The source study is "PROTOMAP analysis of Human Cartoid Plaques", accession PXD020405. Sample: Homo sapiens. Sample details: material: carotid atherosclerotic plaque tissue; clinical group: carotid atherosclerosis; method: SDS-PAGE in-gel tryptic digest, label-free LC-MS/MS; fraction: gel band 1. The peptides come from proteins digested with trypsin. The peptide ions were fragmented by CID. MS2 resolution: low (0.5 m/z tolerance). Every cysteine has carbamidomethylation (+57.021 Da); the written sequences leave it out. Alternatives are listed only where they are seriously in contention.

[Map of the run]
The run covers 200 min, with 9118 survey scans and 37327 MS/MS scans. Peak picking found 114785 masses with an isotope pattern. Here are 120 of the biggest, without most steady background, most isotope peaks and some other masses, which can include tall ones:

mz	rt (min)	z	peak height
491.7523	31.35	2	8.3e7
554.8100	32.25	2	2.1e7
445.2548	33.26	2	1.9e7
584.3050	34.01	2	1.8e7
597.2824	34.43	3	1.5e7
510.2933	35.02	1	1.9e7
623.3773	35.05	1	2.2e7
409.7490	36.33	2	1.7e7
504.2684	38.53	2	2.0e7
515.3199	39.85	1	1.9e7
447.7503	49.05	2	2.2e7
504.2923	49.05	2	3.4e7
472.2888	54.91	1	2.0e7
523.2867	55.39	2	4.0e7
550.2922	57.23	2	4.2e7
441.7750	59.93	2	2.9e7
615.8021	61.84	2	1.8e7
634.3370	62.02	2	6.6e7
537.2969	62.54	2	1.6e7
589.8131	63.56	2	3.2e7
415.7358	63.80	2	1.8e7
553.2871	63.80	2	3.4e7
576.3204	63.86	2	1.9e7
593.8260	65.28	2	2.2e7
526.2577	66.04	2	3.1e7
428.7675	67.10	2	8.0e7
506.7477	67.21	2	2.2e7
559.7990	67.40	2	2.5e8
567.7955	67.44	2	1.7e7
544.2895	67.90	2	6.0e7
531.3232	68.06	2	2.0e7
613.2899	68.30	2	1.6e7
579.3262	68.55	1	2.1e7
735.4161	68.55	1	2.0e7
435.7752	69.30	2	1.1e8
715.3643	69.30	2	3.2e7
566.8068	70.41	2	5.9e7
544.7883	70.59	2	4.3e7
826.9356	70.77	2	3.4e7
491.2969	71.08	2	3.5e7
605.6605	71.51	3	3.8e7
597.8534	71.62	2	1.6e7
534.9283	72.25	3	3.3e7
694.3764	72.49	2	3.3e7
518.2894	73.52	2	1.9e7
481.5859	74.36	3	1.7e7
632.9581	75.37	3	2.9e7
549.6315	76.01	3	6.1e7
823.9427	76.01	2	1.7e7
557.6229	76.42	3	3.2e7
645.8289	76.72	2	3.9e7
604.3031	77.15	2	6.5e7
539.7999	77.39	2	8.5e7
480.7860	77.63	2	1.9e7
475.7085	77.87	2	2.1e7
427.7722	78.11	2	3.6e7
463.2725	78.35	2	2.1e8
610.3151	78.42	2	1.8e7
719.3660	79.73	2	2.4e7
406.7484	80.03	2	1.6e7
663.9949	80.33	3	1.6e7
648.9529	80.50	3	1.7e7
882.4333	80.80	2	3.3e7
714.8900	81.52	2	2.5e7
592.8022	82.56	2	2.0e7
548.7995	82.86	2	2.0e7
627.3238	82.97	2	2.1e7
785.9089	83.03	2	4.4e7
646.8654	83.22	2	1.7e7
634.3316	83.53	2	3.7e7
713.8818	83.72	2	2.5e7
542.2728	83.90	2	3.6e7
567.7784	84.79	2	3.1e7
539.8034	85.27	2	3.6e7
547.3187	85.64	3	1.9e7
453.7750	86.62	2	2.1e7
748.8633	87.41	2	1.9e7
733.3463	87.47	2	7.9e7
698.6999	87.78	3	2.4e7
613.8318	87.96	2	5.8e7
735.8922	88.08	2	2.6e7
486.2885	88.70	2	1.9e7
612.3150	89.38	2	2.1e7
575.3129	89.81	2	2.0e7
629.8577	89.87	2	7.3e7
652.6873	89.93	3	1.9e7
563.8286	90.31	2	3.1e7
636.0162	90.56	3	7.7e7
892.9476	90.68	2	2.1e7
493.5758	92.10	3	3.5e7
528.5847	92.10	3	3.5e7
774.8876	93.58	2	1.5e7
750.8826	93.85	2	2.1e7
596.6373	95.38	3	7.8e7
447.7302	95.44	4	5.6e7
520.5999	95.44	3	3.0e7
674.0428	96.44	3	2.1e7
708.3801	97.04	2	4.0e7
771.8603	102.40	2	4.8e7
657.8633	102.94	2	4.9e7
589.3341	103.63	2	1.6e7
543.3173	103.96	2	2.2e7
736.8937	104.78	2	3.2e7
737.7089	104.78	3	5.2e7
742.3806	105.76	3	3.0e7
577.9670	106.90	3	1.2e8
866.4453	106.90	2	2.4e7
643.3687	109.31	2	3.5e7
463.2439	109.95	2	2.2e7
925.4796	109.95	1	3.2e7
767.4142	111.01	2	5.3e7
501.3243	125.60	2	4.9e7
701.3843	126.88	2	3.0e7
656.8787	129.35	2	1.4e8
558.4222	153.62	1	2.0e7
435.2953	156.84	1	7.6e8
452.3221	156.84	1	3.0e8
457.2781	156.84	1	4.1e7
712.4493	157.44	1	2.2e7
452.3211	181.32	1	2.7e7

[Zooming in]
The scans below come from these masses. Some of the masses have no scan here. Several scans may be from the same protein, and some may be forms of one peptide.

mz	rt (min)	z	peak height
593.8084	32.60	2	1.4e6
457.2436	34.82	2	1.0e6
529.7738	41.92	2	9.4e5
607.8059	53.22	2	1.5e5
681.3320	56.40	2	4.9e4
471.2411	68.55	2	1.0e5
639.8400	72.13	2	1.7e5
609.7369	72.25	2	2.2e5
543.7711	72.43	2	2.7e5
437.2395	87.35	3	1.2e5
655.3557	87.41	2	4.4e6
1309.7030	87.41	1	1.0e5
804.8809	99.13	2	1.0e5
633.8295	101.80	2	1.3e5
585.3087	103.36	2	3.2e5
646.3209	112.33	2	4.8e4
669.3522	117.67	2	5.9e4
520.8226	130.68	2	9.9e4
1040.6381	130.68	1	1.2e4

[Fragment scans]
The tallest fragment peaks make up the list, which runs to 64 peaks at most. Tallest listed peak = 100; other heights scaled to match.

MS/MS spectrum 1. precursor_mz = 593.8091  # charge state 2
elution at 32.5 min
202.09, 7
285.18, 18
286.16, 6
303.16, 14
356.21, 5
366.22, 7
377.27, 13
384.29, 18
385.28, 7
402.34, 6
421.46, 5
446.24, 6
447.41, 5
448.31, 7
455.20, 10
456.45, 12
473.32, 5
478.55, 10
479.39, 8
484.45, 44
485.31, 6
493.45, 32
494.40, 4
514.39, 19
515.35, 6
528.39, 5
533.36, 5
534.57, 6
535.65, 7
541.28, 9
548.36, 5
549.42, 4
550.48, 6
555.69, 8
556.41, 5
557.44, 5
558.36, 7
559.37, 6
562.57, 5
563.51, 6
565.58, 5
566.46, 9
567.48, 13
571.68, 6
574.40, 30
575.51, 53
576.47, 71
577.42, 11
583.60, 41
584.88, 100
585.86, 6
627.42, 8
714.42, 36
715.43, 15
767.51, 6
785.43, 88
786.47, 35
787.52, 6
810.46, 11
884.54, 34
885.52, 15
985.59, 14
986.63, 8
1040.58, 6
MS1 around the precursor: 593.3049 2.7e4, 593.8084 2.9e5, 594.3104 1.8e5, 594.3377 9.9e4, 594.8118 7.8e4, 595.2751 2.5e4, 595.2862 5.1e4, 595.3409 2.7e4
Candidate sequences:
- SNTVASLHTEK - 0.99
Protein: Apolipoprotein B-100 (APOB, P04114)
Peak annotations:
- b2, 202.09
- b3-18, 285.18
- b3, 303.16
- y3, 377.27
- b4-18 or y7-18^2, 384.29
- b4, 402.34
- b5-18, 455.20
- b9^2, 456.45
- b5, 473.32
- y9^2, 493.45
- y4, 514.39
- y4 isotope, 515.35
- y10-18^2, 541.28
- y10^2, 550.48
- precursor-18^2, 584.88
- y5, 627.42
- y6, 714.42
- y6 isotope, 715.43
- y7-18, 767.51
- y7, 785.43
- y7 isotope, 786.47
- b8, 810.46
- y8, 884.54
- y8 isotope, 885.52
- y9, 985.59
- y9 isotope, 986.63
- b10, 1040.58

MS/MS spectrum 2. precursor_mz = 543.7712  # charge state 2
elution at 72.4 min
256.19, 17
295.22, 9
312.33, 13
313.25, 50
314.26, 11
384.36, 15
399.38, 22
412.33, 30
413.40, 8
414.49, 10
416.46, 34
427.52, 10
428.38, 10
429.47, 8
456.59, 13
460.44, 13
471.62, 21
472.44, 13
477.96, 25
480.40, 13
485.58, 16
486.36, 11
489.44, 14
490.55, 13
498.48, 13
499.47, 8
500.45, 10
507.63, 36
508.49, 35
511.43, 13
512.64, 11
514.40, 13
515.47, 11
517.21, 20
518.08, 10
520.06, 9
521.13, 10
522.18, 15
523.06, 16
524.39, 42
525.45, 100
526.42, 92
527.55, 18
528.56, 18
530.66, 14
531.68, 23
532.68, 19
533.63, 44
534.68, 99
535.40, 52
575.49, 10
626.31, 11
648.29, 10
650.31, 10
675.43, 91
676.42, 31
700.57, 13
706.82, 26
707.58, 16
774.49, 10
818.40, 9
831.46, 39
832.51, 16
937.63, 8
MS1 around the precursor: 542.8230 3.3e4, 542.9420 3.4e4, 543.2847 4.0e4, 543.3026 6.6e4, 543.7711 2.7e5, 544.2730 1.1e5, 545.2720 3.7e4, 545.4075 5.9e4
Candidate sequences:
- [+27.9949]-VQGVEFSHR - 0.85
Protein: Apolipoprotein B-100 (APOB, P04114)
Peak annotations:
- b2, 256.19
- b3-18 or y2-17, 295.22
- y2, 312.33
- b3, 313.25
- y3, 399.38
- b4, 412.33
- b4 isotope, 413.40
- y7^2, 416.46
- y8^2, 480.40
- precursor-18^2, 534.68
- y5, 675.43
- y5 isotope, 676.42
- y6, 774.49
- y7, 831.46
- y7 isotope, 832.51

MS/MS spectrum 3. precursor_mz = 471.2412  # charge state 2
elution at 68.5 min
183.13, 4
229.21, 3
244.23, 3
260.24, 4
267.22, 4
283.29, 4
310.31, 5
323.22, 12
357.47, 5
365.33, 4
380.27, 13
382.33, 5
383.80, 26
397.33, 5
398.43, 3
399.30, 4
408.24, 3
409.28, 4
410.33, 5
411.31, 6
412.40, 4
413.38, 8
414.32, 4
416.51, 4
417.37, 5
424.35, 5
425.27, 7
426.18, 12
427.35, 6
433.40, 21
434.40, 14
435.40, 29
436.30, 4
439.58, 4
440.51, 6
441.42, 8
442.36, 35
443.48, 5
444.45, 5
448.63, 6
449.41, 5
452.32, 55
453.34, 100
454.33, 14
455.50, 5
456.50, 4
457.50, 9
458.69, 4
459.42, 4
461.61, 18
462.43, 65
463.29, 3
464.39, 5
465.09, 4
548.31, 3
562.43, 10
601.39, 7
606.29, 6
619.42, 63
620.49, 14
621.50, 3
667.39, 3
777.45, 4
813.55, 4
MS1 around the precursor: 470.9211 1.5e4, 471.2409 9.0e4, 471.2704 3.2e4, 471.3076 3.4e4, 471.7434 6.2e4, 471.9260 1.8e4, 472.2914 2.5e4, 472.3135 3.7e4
Candidate sequences:
- [+27.9949]-FFGEGTKK - 0.85
Protein: Apolipoprotein B-100 (APOB, P04114)
Peak annotations:
- b2, 323.22
- b3, 380.27
- y7^2, 383.80
- y4, 433.40
- precursor-18^2, 462.43
- b5-18, 548.31
- y5, 562.43
- y6-18, 601.39
- y6, 619.42
- y6 isotope, 620.49
- b6, 667.39
- b7-18, 777.45

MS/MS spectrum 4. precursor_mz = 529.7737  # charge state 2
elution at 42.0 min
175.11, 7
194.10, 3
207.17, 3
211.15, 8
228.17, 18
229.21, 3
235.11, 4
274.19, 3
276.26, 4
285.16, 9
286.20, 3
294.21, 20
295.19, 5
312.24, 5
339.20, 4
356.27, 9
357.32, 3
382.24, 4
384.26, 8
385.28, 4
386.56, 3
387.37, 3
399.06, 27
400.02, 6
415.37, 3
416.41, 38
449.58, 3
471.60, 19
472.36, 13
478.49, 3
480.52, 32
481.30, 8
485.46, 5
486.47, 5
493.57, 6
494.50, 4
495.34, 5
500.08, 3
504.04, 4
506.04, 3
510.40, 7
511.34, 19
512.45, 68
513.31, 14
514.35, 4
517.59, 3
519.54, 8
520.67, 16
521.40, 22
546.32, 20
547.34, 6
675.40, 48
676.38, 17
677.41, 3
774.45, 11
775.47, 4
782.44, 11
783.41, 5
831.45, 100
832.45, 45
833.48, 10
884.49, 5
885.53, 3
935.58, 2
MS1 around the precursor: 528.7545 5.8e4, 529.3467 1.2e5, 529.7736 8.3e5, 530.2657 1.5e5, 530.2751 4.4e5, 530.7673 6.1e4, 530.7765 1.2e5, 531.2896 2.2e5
Compared with scan 2, the neutral mass is about 28.00 Da lighter. Shared peaks include scan 2's y2, y5, y6, y7, y7^2 and y8^2. Moved by the same mass: scan 2's b2 to 228.17, b3 to 285.16, b4 to 384.26.
Candidate sequences:
- VQGVEFSHR - 0.99
Protein: Apolipoprotein B-100 (APOB, P04114)
Peak annotations:
- y1, 175.11
- b2-17, 211.15
- b2, 228.17
- b3, 285.16
- y2-18, 294.21
- y2, 312.24
- a4, 356.27
- y3-17, 382.24
- b4, 384.26
- y7^2, 416.41
- y8^2, 480.52
- b5-18, 495.34
- b5, 513.31
- b5 isotope, 514.35
- precursor-18^2, 520.67
- y4, 546.32
- y4 isotope, 547.34
- y5, 675.40
- y5 isotope, 676.38
- y6, 774.45
- y6 isotope, 775.47
- y7, 831.45
- y7 isotope, 832.45
- b8, 884.49
- b8 isotope, 885.53

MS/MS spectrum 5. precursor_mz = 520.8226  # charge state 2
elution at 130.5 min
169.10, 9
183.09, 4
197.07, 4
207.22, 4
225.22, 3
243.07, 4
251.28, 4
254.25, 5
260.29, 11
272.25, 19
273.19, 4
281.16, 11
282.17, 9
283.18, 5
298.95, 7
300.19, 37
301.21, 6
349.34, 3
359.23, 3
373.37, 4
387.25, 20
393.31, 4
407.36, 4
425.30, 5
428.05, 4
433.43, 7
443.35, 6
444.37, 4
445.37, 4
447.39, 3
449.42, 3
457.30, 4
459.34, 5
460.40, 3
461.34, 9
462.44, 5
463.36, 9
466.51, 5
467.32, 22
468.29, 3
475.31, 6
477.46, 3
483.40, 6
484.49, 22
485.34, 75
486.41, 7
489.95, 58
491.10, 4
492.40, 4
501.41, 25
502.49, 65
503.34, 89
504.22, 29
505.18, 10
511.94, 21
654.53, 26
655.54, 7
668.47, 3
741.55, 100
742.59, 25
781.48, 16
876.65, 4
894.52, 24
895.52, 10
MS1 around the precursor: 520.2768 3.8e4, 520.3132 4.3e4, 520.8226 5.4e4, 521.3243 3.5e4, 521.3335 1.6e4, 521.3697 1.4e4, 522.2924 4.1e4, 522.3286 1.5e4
Candidate sequences:
- [+27.9949]-TGISPLALIK - 0.85
Protein: Apolipoprotein B-100 (APOB, P04114)
Peak annotations:
- b2-18, 169.10
- y2, 260.29
- a3, 272.25
- b3, 300.19
- a4, 359.23
- y3, 373.37
- b4, 387.25
- y4, 444.37
- precursor-18^2, 511.94
- y6, 654.53
- y6 isotope, 655.54
- b7, 668.47
- y7, 741.55
- y7 isotope, 742.59
- b8, 781.48
- b9-18, 876.65
- b9, 894.52
- b9 isotope, 895.52

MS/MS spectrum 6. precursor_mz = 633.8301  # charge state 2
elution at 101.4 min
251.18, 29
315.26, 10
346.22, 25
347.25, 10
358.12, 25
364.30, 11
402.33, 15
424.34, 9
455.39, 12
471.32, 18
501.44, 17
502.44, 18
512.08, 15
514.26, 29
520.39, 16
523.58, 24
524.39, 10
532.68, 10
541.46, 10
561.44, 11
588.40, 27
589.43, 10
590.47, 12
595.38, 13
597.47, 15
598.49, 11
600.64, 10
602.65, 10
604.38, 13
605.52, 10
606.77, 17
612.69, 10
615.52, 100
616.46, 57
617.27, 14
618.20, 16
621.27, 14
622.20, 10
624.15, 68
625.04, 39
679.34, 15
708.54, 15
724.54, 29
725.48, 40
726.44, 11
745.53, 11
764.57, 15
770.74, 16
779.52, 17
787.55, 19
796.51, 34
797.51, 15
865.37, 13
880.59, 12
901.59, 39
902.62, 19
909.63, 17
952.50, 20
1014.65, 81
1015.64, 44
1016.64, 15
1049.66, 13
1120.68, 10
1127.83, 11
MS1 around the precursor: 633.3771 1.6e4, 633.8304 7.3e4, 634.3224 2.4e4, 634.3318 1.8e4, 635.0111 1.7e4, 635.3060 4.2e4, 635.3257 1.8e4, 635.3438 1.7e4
Candidate sequences:
- [+27.9949]-SEILAHWSPAK - 0.50
- S[+27.9949]EILAHWSPAK - 0.10
Protein: Apolipoprotein B-100 (APOB, P04114), if the peptide is right
Peak annotations for the leading candidate:
- y3, 315.26
- b3, 358.12
- y4, 402.33
- y8^2, 455.39
- b4, 471.32
- y9^2, 512.08
- y5, 588.40
- y5 isotope, 589.43
- b6, 679.34
- y6, 725.48
- y6 isotope, 726.44
- y7, 796.51
- y7 isotope, 797.51
- y8, 909.63
- b8, 952.50
- b9, 1049.66
- b10, 1120.68

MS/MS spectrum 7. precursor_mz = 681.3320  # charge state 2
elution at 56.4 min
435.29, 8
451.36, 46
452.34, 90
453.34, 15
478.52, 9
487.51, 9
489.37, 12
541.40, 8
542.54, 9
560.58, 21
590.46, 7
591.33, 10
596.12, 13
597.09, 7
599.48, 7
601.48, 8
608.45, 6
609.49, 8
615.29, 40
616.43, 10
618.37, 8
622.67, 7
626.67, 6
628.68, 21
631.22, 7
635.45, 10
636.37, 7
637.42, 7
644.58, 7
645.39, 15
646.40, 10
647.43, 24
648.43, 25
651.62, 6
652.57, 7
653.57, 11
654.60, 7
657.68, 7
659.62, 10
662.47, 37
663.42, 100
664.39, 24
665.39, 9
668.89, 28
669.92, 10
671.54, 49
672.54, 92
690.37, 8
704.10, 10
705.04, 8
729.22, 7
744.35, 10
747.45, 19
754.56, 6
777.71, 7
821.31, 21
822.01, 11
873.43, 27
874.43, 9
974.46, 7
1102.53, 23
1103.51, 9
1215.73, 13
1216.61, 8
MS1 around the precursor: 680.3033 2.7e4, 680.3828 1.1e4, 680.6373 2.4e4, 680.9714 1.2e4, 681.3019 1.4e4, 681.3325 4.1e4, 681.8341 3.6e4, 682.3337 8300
Candidate sequences:
- [+27.9949]-VRESDEETQIK - 0.30
- VRES[+27.9949]DEETQIK - 0.20
Protein: Apolipoprotein B-100 (APOB, P04114), if the peptide is right
Peak annotations for the leading candidate:
- y4, 489.37
- b5, 615.29
- b5 isotope, 616.43
- y5, 618.37
- precursor-18^2, 672.54
- b6, 744.35
- y6, 747.45
- b7, 873.43
- b7 isotope, 874.43
- b8, 974.46
- b9, 1102.53
- b9 isotope, 1103.51
- b10, 1215.73

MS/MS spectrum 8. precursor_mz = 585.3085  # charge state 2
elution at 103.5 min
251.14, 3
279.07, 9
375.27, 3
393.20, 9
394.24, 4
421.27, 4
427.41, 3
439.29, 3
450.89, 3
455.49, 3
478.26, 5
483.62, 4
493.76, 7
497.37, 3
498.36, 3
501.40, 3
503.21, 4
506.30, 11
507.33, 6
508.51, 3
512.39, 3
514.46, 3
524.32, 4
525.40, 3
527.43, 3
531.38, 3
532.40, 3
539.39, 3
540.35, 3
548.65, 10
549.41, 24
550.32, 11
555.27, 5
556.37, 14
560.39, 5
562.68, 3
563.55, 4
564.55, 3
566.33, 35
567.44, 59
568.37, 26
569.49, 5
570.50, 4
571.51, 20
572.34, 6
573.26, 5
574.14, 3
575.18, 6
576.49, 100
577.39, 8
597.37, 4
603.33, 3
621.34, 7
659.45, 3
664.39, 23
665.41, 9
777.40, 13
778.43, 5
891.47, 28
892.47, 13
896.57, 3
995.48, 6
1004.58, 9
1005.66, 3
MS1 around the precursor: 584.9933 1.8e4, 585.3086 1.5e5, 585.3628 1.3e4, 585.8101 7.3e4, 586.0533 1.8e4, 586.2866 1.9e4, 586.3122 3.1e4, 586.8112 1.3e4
Candidate sequences:
- [+27.9949]-HINIDQFVR - 0.85
Protein: Apolipoprotein B-100 (APOB, P04114)
Peak annotations:
- a2, 251.14
- b2, 279.07
- b3, 393.20
- y3, 421.27
- a4, 478.26
- b4, 506.30
- y4-17, 532.40
- y4, 549.41
- y4 isotope, 550.32
- precursor-18^2, 576.49
- b5-18, 603.33
- b5, 621.34
- y5, 664.39
- y5 isotope, 665.41
- y6, 777.40
- y6 isotope, 778.43
- y7, 891.47
- y7 isotope, 892.47
- b7, 896.57
- b8, 995.48
- y8, 1004.58
- y8 isotope, 1005.66

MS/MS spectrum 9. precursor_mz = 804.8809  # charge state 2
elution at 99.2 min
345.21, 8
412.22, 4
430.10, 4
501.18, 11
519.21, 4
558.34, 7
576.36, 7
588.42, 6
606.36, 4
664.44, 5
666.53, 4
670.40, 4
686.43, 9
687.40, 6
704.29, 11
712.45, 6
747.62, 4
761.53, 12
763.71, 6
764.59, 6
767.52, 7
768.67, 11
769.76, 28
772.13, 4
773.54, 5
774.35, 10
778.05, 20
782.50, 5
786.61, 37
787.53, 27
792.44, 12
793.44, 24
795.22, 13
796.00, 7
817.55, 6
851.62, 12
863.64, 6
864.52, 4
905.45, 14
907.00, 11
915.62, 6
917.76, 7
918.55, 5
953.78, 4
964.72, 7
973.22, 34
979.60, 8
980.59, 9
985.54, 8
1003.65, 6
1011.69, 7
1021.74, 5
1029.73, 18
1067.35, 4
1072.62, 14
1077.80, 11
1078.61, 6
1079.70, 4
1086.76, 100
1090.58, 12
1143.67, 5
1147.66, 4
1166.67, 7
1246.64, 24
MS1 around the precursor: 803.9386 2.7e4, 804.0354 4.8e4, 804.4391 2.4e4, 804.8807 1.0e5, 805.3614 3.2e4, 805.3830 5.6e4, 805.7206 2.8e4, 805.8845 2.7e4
Candidate sequences:
- [+27.9949]-SGSSTASWIQNVDTK - 0.85
Protein: Apolipoprotein B-100 (APOB, P04114)
Peak annotations:
- y3-18, 345.21
- b5-18, 430.10
- b6-18, 501.18
- b6, 519.21
- y5-18, 558.34
- y5, 576.36
- b7, 606.36
- y6-18, 686.43
- y6, 704.29
- b8-18, 774.35
- b8, 792.44
- y7, 817.55
- b9, 905.45
- y8-18, 985.54
- y8, 1003.65
- y9-18, 1072.62
- y9, 1090.58
- y10-18, 1143.67
- b11, 1147.66
- b12, 1246.64

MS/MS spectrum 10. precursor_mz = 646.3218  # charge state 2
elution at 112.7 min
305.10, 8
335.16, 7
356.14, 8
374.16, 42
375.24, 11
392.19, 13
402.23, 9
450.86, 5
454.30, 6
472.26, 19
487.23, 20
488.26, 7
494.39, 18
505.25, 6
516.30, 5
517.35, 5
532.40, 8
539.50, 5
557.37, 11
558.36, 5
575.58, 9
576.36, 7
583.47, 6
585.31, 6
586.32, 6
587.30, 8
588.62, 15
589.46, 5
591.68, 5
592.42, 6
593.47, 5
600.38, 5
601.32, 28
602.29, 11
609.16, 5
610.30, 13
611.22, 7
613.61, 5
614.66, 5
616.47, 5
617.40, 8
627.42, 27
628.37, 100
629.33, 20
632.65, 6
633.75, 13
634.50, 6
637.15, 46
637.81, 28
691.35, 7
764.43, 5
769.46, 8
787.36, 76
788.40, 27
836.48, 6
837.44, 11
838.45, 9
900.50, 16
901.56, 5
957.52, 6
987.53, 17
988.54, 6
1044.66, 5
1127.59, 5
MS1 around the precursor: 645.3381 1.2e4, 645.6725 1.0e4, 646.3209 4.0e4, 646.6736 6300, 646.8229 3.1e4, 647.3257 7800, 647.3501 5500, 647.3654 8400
Candidate sequences:
- [+27.9949]-IYSLWEHSTK - 0.85
Protein: Apolipoprotein B-100 (APOB, P04114)
Peak annotations:
- b2, 305.10
- y3, 335.16
- b3-18, 374.16
- b3-18 isotope, 375.24
- b3, 392.19
- y7^2, 450.86
- y4-18, 454.30
- y4, 472.26
- b4-18, 487.23
- y8^2, 494.39
- b4, 505.25
- y5, 601.32
- y5 isotope, 602.29
- precursor-18^2, 637.15
- b5, 691.35
- y6-18, 769.46
- y6, 787.36
- y6 isotope, 788.40
- y7, 900.50
- y7 isotope, 901.56
- b7, 957.52
- y8, 987.53
- y8 isotope, 988.54
- b9-18, 1127.59

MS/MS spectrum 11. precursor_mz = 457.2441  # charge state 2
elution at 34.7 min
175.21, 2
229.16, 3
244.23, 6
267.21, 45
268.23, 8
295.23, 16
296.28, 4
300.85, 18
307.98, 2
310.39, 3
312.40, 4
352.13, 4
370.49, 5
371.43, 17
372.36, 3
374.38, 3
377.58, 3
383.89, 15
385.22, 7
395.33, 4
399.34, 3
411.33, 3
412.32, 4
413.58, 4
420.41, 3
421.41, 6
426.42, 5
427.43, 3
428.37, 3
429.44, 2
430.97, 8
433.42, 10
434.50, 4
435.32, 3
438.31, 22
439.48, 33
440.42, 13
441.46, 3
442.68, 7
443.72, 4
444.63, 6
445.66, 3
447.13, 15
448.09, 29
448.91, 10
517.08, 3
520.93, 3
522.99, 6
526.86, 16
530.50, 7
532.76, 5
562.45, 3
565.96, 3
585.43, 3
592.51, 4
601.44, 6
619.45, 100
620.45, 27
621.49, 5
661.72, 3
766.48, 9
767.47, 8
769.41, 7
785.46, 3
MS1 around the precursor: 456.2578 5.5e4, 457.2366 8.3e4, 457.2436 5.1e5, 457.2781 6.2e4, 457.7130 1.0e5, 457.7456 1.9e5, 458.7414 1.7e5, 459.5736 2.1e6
Compared with scan 3, this peptide measures about 27.99 Da lighter. Shared peaks include that scan's y4, y5, y6 and y7^2. Moved by the same mass: that scan's b2 to 295.23.
Candidate sequences:
- FFGEGTKK - 0.95
Protein: Apolipoprotein B-100 (APOB, P04114)
Peak annotations:
- a2, 267.21
- b2, 295.23
- y7^2, 383.89
- y4, 433.42
- precursor-18^2, 448.09
- y5, 562.45
- y6-18, 601.44
- y6, 619.45
- y6 isotope, 620.45
- y7, 766.48
- b7, 767.47

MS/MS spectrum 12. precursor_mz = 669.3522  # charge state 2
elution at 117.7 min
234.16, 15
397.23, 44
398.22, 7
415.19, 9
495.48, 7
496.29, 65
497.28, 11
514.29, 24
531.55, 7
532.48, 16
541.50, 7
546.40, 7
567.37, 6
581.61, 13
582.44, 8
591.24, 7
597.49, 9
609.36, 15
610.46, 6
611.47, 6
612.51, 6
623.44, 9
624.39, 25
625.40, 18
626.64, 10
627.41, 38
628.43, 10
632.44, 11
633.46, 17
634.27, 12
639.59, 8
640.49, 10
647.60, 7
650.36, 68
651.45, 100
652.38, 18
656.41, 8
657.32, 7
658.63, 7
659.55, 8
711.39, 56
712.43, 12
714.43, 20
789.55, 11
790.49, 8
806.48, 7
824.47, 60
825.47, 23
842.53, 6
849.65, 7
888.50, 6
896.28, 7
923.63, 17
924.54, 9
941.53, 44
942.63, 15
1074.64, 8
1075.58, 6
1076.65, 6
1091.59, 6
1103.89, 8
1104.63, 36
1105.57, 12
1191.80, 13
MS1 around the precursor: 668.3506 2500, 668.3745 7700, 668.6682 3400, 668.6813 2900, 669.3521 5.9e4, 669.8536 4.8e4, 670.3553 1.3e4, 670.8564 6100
Candidate sequences:
- [+27.9949]-EVGTVLSQVYSK - 0.85
Protein: Apolipoprotein B-100 (APOB, P04114)
Peak annotations:
- y2, 234.16
- y3, 397.23
- b4, 415.19
- y4, 496.29
- y4 isotope, 497.28
- b5, 514.29
- y10-18^2, 532.48
- y10^2, 541.50
- b6-18, 609.36
- b6-18 isotope, 610.46
- y5, 624.39
- b6, 627.41
- b6 isotope, 628.43
- y6, 711.39
- y6 isotope, 712.43
- b7, 714.43
- y7-18, 806.48
- y7, 824.47
- b8, 842.53
- y8, 923.63
- b9, 941.53
- b9 isotope, 942.63
- a10, 1076.65
- b10, 1104.63
- b10 isotope, 1105.57

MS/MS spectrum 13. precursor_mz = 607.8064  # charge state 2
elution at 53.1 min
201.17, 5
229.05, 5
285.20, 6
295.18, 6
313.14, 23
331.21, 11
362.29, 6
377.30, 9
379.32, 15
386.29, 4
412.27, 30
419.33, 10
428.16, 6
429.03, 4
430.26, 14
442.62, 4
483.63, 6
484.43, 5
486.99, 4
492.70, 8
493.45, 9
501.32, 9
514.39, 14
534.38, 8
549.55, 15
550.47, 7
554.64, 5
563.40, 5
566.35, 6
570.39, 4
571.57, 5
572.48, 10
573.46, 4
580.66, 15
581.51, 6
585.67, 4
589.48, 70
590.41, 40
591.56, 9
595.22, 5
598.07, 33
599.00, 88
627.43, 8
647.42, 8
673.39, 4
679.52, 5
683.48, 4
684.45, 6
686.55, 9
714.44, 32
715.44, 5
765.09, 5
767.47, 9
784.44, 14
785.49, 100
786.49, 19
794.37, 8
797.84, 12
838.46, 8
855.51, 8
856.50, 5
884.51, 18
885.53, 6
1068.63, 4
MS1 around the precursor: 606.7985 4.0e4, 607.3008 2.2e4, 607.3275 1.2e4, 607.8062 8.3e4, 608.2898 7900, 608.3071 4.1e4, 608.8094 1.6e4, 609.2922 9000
Against scan 1, this peptide measures about 27.99 Da heavier. Recurring here: that scan's y3, y4, y5, y6, y7, y8 and y9^2. Moved by the same mass: that scan's b3 to 331.21, b4 to 430.26, b5 to 501.32, b8 to 838.46, b10 to 1068.63.
Candidate sequences:
- [+27.9949]-SNTVASLHTEK - 0.75
- S[+27.9949]NTVASLHTEK - 0.15
Protein: Apolipoprotein B-100 (APOB, P04114)
Peak annotations for the leading candidate:
- b3-18, 313.14
- b3, 331.21
- y3, 377.30
- b4-18, 412.27
- b4, 430.26
- y9^2, 493.45
- b5, 501.32
- y4, 514.39
- b6-18, 570.39
- precursor-18^2, 599.00
- y5, 627.43
- a7, 673.39
- b7-18, 683.48
- b7-17, 684.45
- y6, 714.44
- y6 isotope, 715.44
- y7-18, 767.47
- y7, 785.49
- y7 isotope, 786.49
- b8, 838.46
- y8, 884.51
- y8 isotope, 885.53
- b10, 1068.63

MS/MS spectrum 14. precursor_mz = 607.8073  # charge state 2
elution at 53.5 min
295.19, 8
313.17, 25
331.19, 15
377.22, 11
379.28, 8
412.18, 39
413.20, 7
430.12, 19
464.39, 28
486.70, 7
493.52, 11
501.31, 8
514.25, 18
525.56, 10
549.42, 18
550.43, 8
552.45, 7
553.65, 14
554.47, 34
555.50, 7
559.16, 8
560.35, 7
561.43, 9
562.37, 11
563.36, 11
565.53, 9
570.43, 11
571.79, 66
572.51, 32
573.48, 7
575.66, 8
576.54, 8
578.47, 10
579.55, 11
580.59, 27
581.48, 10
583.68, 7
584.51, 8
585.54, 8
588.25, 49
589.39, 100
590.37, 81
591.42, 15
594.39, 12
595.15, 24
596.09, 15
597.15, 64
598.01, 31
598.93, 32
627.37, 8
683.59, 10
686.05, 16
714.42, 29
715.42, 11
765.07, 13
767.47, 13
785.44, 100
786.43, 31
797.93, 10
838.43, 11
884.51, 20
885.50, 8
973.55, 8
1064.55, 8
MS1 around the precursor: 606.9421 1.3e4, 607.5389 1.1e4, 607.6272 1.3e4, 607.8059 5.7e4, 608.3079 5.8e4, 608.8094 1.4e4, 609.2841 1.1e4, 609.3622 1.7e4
Against scan 1, this peptide measures about 28.00 Da heavier. Shared peaks include that scan's y3, y4, y5, y6, y7, y8 and y9^2. Moved by the same mass: scan 1's b3 to 331.19, b4 to 430.12, b5 to 501.31, b8 to 838.43.
Candidate sequences:
- [+27.9949]-SNTVASLHTEK - 0.90
Protein: Apolipoprotein B-100 (APOB, P04114)
Peak annotations:
- b3-18, 313.17
- b3, 331.19
- y3, 377.22
- b4-18, 412.18
- b4, 430.12
- y9^2, 493.52
- b5, 501.31
- y4, 514.25
- b6, 588.25
- precursor-18^2, 598.93
- y5, 627.37
- y6, 714.42
- y6 isotope, 715.42
- y7-18, 767.47
- y7, 785.44
- y7 isotope, 786.43
- b8, 838.43
- y8, 884.51
- y8 isotope, 885.50

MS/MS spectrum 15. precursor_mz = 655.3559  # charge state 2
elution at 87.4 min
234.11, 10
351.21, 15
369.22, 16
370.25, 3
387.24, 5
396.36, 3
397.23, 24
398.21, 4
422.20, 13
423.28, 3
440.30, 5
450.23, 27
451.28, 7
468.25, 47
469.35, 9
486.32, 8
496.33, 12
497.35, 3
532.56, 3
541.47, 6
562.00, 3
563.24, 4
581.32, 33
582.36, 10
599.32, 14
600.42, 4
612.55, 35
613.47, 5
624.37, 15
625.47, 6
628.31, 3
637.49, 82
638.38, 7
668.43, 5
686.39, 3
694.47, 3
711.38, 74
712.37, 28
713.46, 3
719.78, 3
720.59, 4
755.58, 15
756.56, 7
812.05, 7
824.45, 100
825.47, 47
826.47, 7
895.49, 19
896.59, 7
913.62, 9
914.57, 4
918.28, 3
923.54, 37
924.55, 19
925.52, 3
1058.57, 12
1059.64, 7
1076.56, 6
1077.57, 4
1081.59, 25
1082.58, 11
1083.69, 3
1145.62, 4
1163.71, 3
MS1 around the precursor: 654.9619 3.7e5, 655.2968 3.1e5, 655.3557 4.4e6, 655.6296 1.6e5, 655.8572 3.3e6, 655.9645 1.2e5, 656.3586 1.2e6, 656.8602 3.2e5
Compared with scan 12, the neutral mass is about 27.99 Da lighter. Recurring here: scan 12's y2, y3, y4, y5, y6, y7, y8 and y10^2. Moved by the same mass: that scan's b4 to 387.24, b5 to 486.32, b6 to 599.32, b7 to 686.39, b9 to 913.62.
Candidate sequences:
- EVGTVLSQVYSK - 0.99
Protein: Apolipoprotein B-100 (APOB, P04114)
Peak annotations:
- y2, 234.11
- b4-18, 369.22
- b4-18 isotope, 370.25
- b4, 387.24
- y3, 397.23
- y3 isotope, 398.21
- b5-18, 468.25
- b5-18 isotope, 469.35
- b5, 486.32
- y4, 496.33
- y4 isotope, 497.35
- y10^2, 541.47
- b6-18, 581.32
- b6-18 isotope, 582.36
- b6, 599.32
- b6 isotope, 600.42
- y5, 624.37
- y5 isotope, 625.47
- b7-18, 668.43
- b7, 686.39
- y6, 711.38
- y6 isotope, 712.37
- y7, 824.45
- y7 isotope, 825.47
- b9-18, 895.49
- b9, 913.62
- b9 isotope, 914.57
- y8, 923.54
- y8 isotope, 924.55
- b10-18, 1058.57
- b10, 1076.56
- b10 isotope, 1077.57
- y10, 1081.59
- y10 isotope, 1082.58
- b11-18, 1145.62

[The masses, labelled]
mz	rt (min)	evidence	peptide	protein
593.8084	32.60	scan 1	SNTVASLHTEK	APOB
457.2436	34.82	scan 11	FFGEGTKK	APOB
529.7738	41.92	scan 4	VQGVEFSHR	APOB
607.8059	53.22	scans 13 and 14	[+27.9949]-SNTVASLHTEK	APOB
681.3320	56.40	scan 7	[+27.9949]-VRESDEETQIK (only a guess)	APOB, if the peptide is right
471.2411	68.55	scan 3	[+27.9949]-FFGEGTKK	APOB
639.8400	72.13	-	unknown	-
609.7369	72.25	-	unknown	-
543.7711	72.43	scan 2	[+27.9949]-VQGVEFSHR	APOB
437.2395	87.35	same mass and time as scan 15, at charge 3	EVGTVLSQVYSK	APOB
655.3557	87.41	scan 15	EVGTVLSQVYSK	APOB
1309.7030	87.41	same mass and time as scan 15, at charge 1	EVGTVLSQVYSK	APOB
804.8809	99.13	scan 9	[+27.9949]-SGSSTASWIQNVDTK	APOB
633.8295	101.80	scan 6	[+27.9949]-SEILAHWSPAK (only a guess)	APOB, if the peptide is right
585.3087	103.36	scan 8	[+27.9949]-HINIDQFVR	APOB
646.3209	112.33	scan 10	[+27.9949]-IYSLWEHSTK	APOB
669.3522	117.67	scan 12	[+27.9949]-EVGTVLSQVYSK	APOB
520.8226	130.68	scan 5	[+27.9949]-TGISPLALIK	APOB
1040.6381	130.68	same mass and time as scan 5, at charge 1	[+27.9949]-TGISPLALIK	APOB

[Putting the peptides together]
- Scans 1, 2, 3, 4, 5, 8, 9, 10, 11, 12, 13, 14 and 15: 8 peptides of Apolipoprotein B-100 (APOB, P04114). These scans cover residues 220-229, 298-305, 1859-1867, 2101-2109, 2241-2255, 2854-2864, 3559-3568 and 4223-4234 of its 4563 residues. Scans 6 and 7 may belong here too.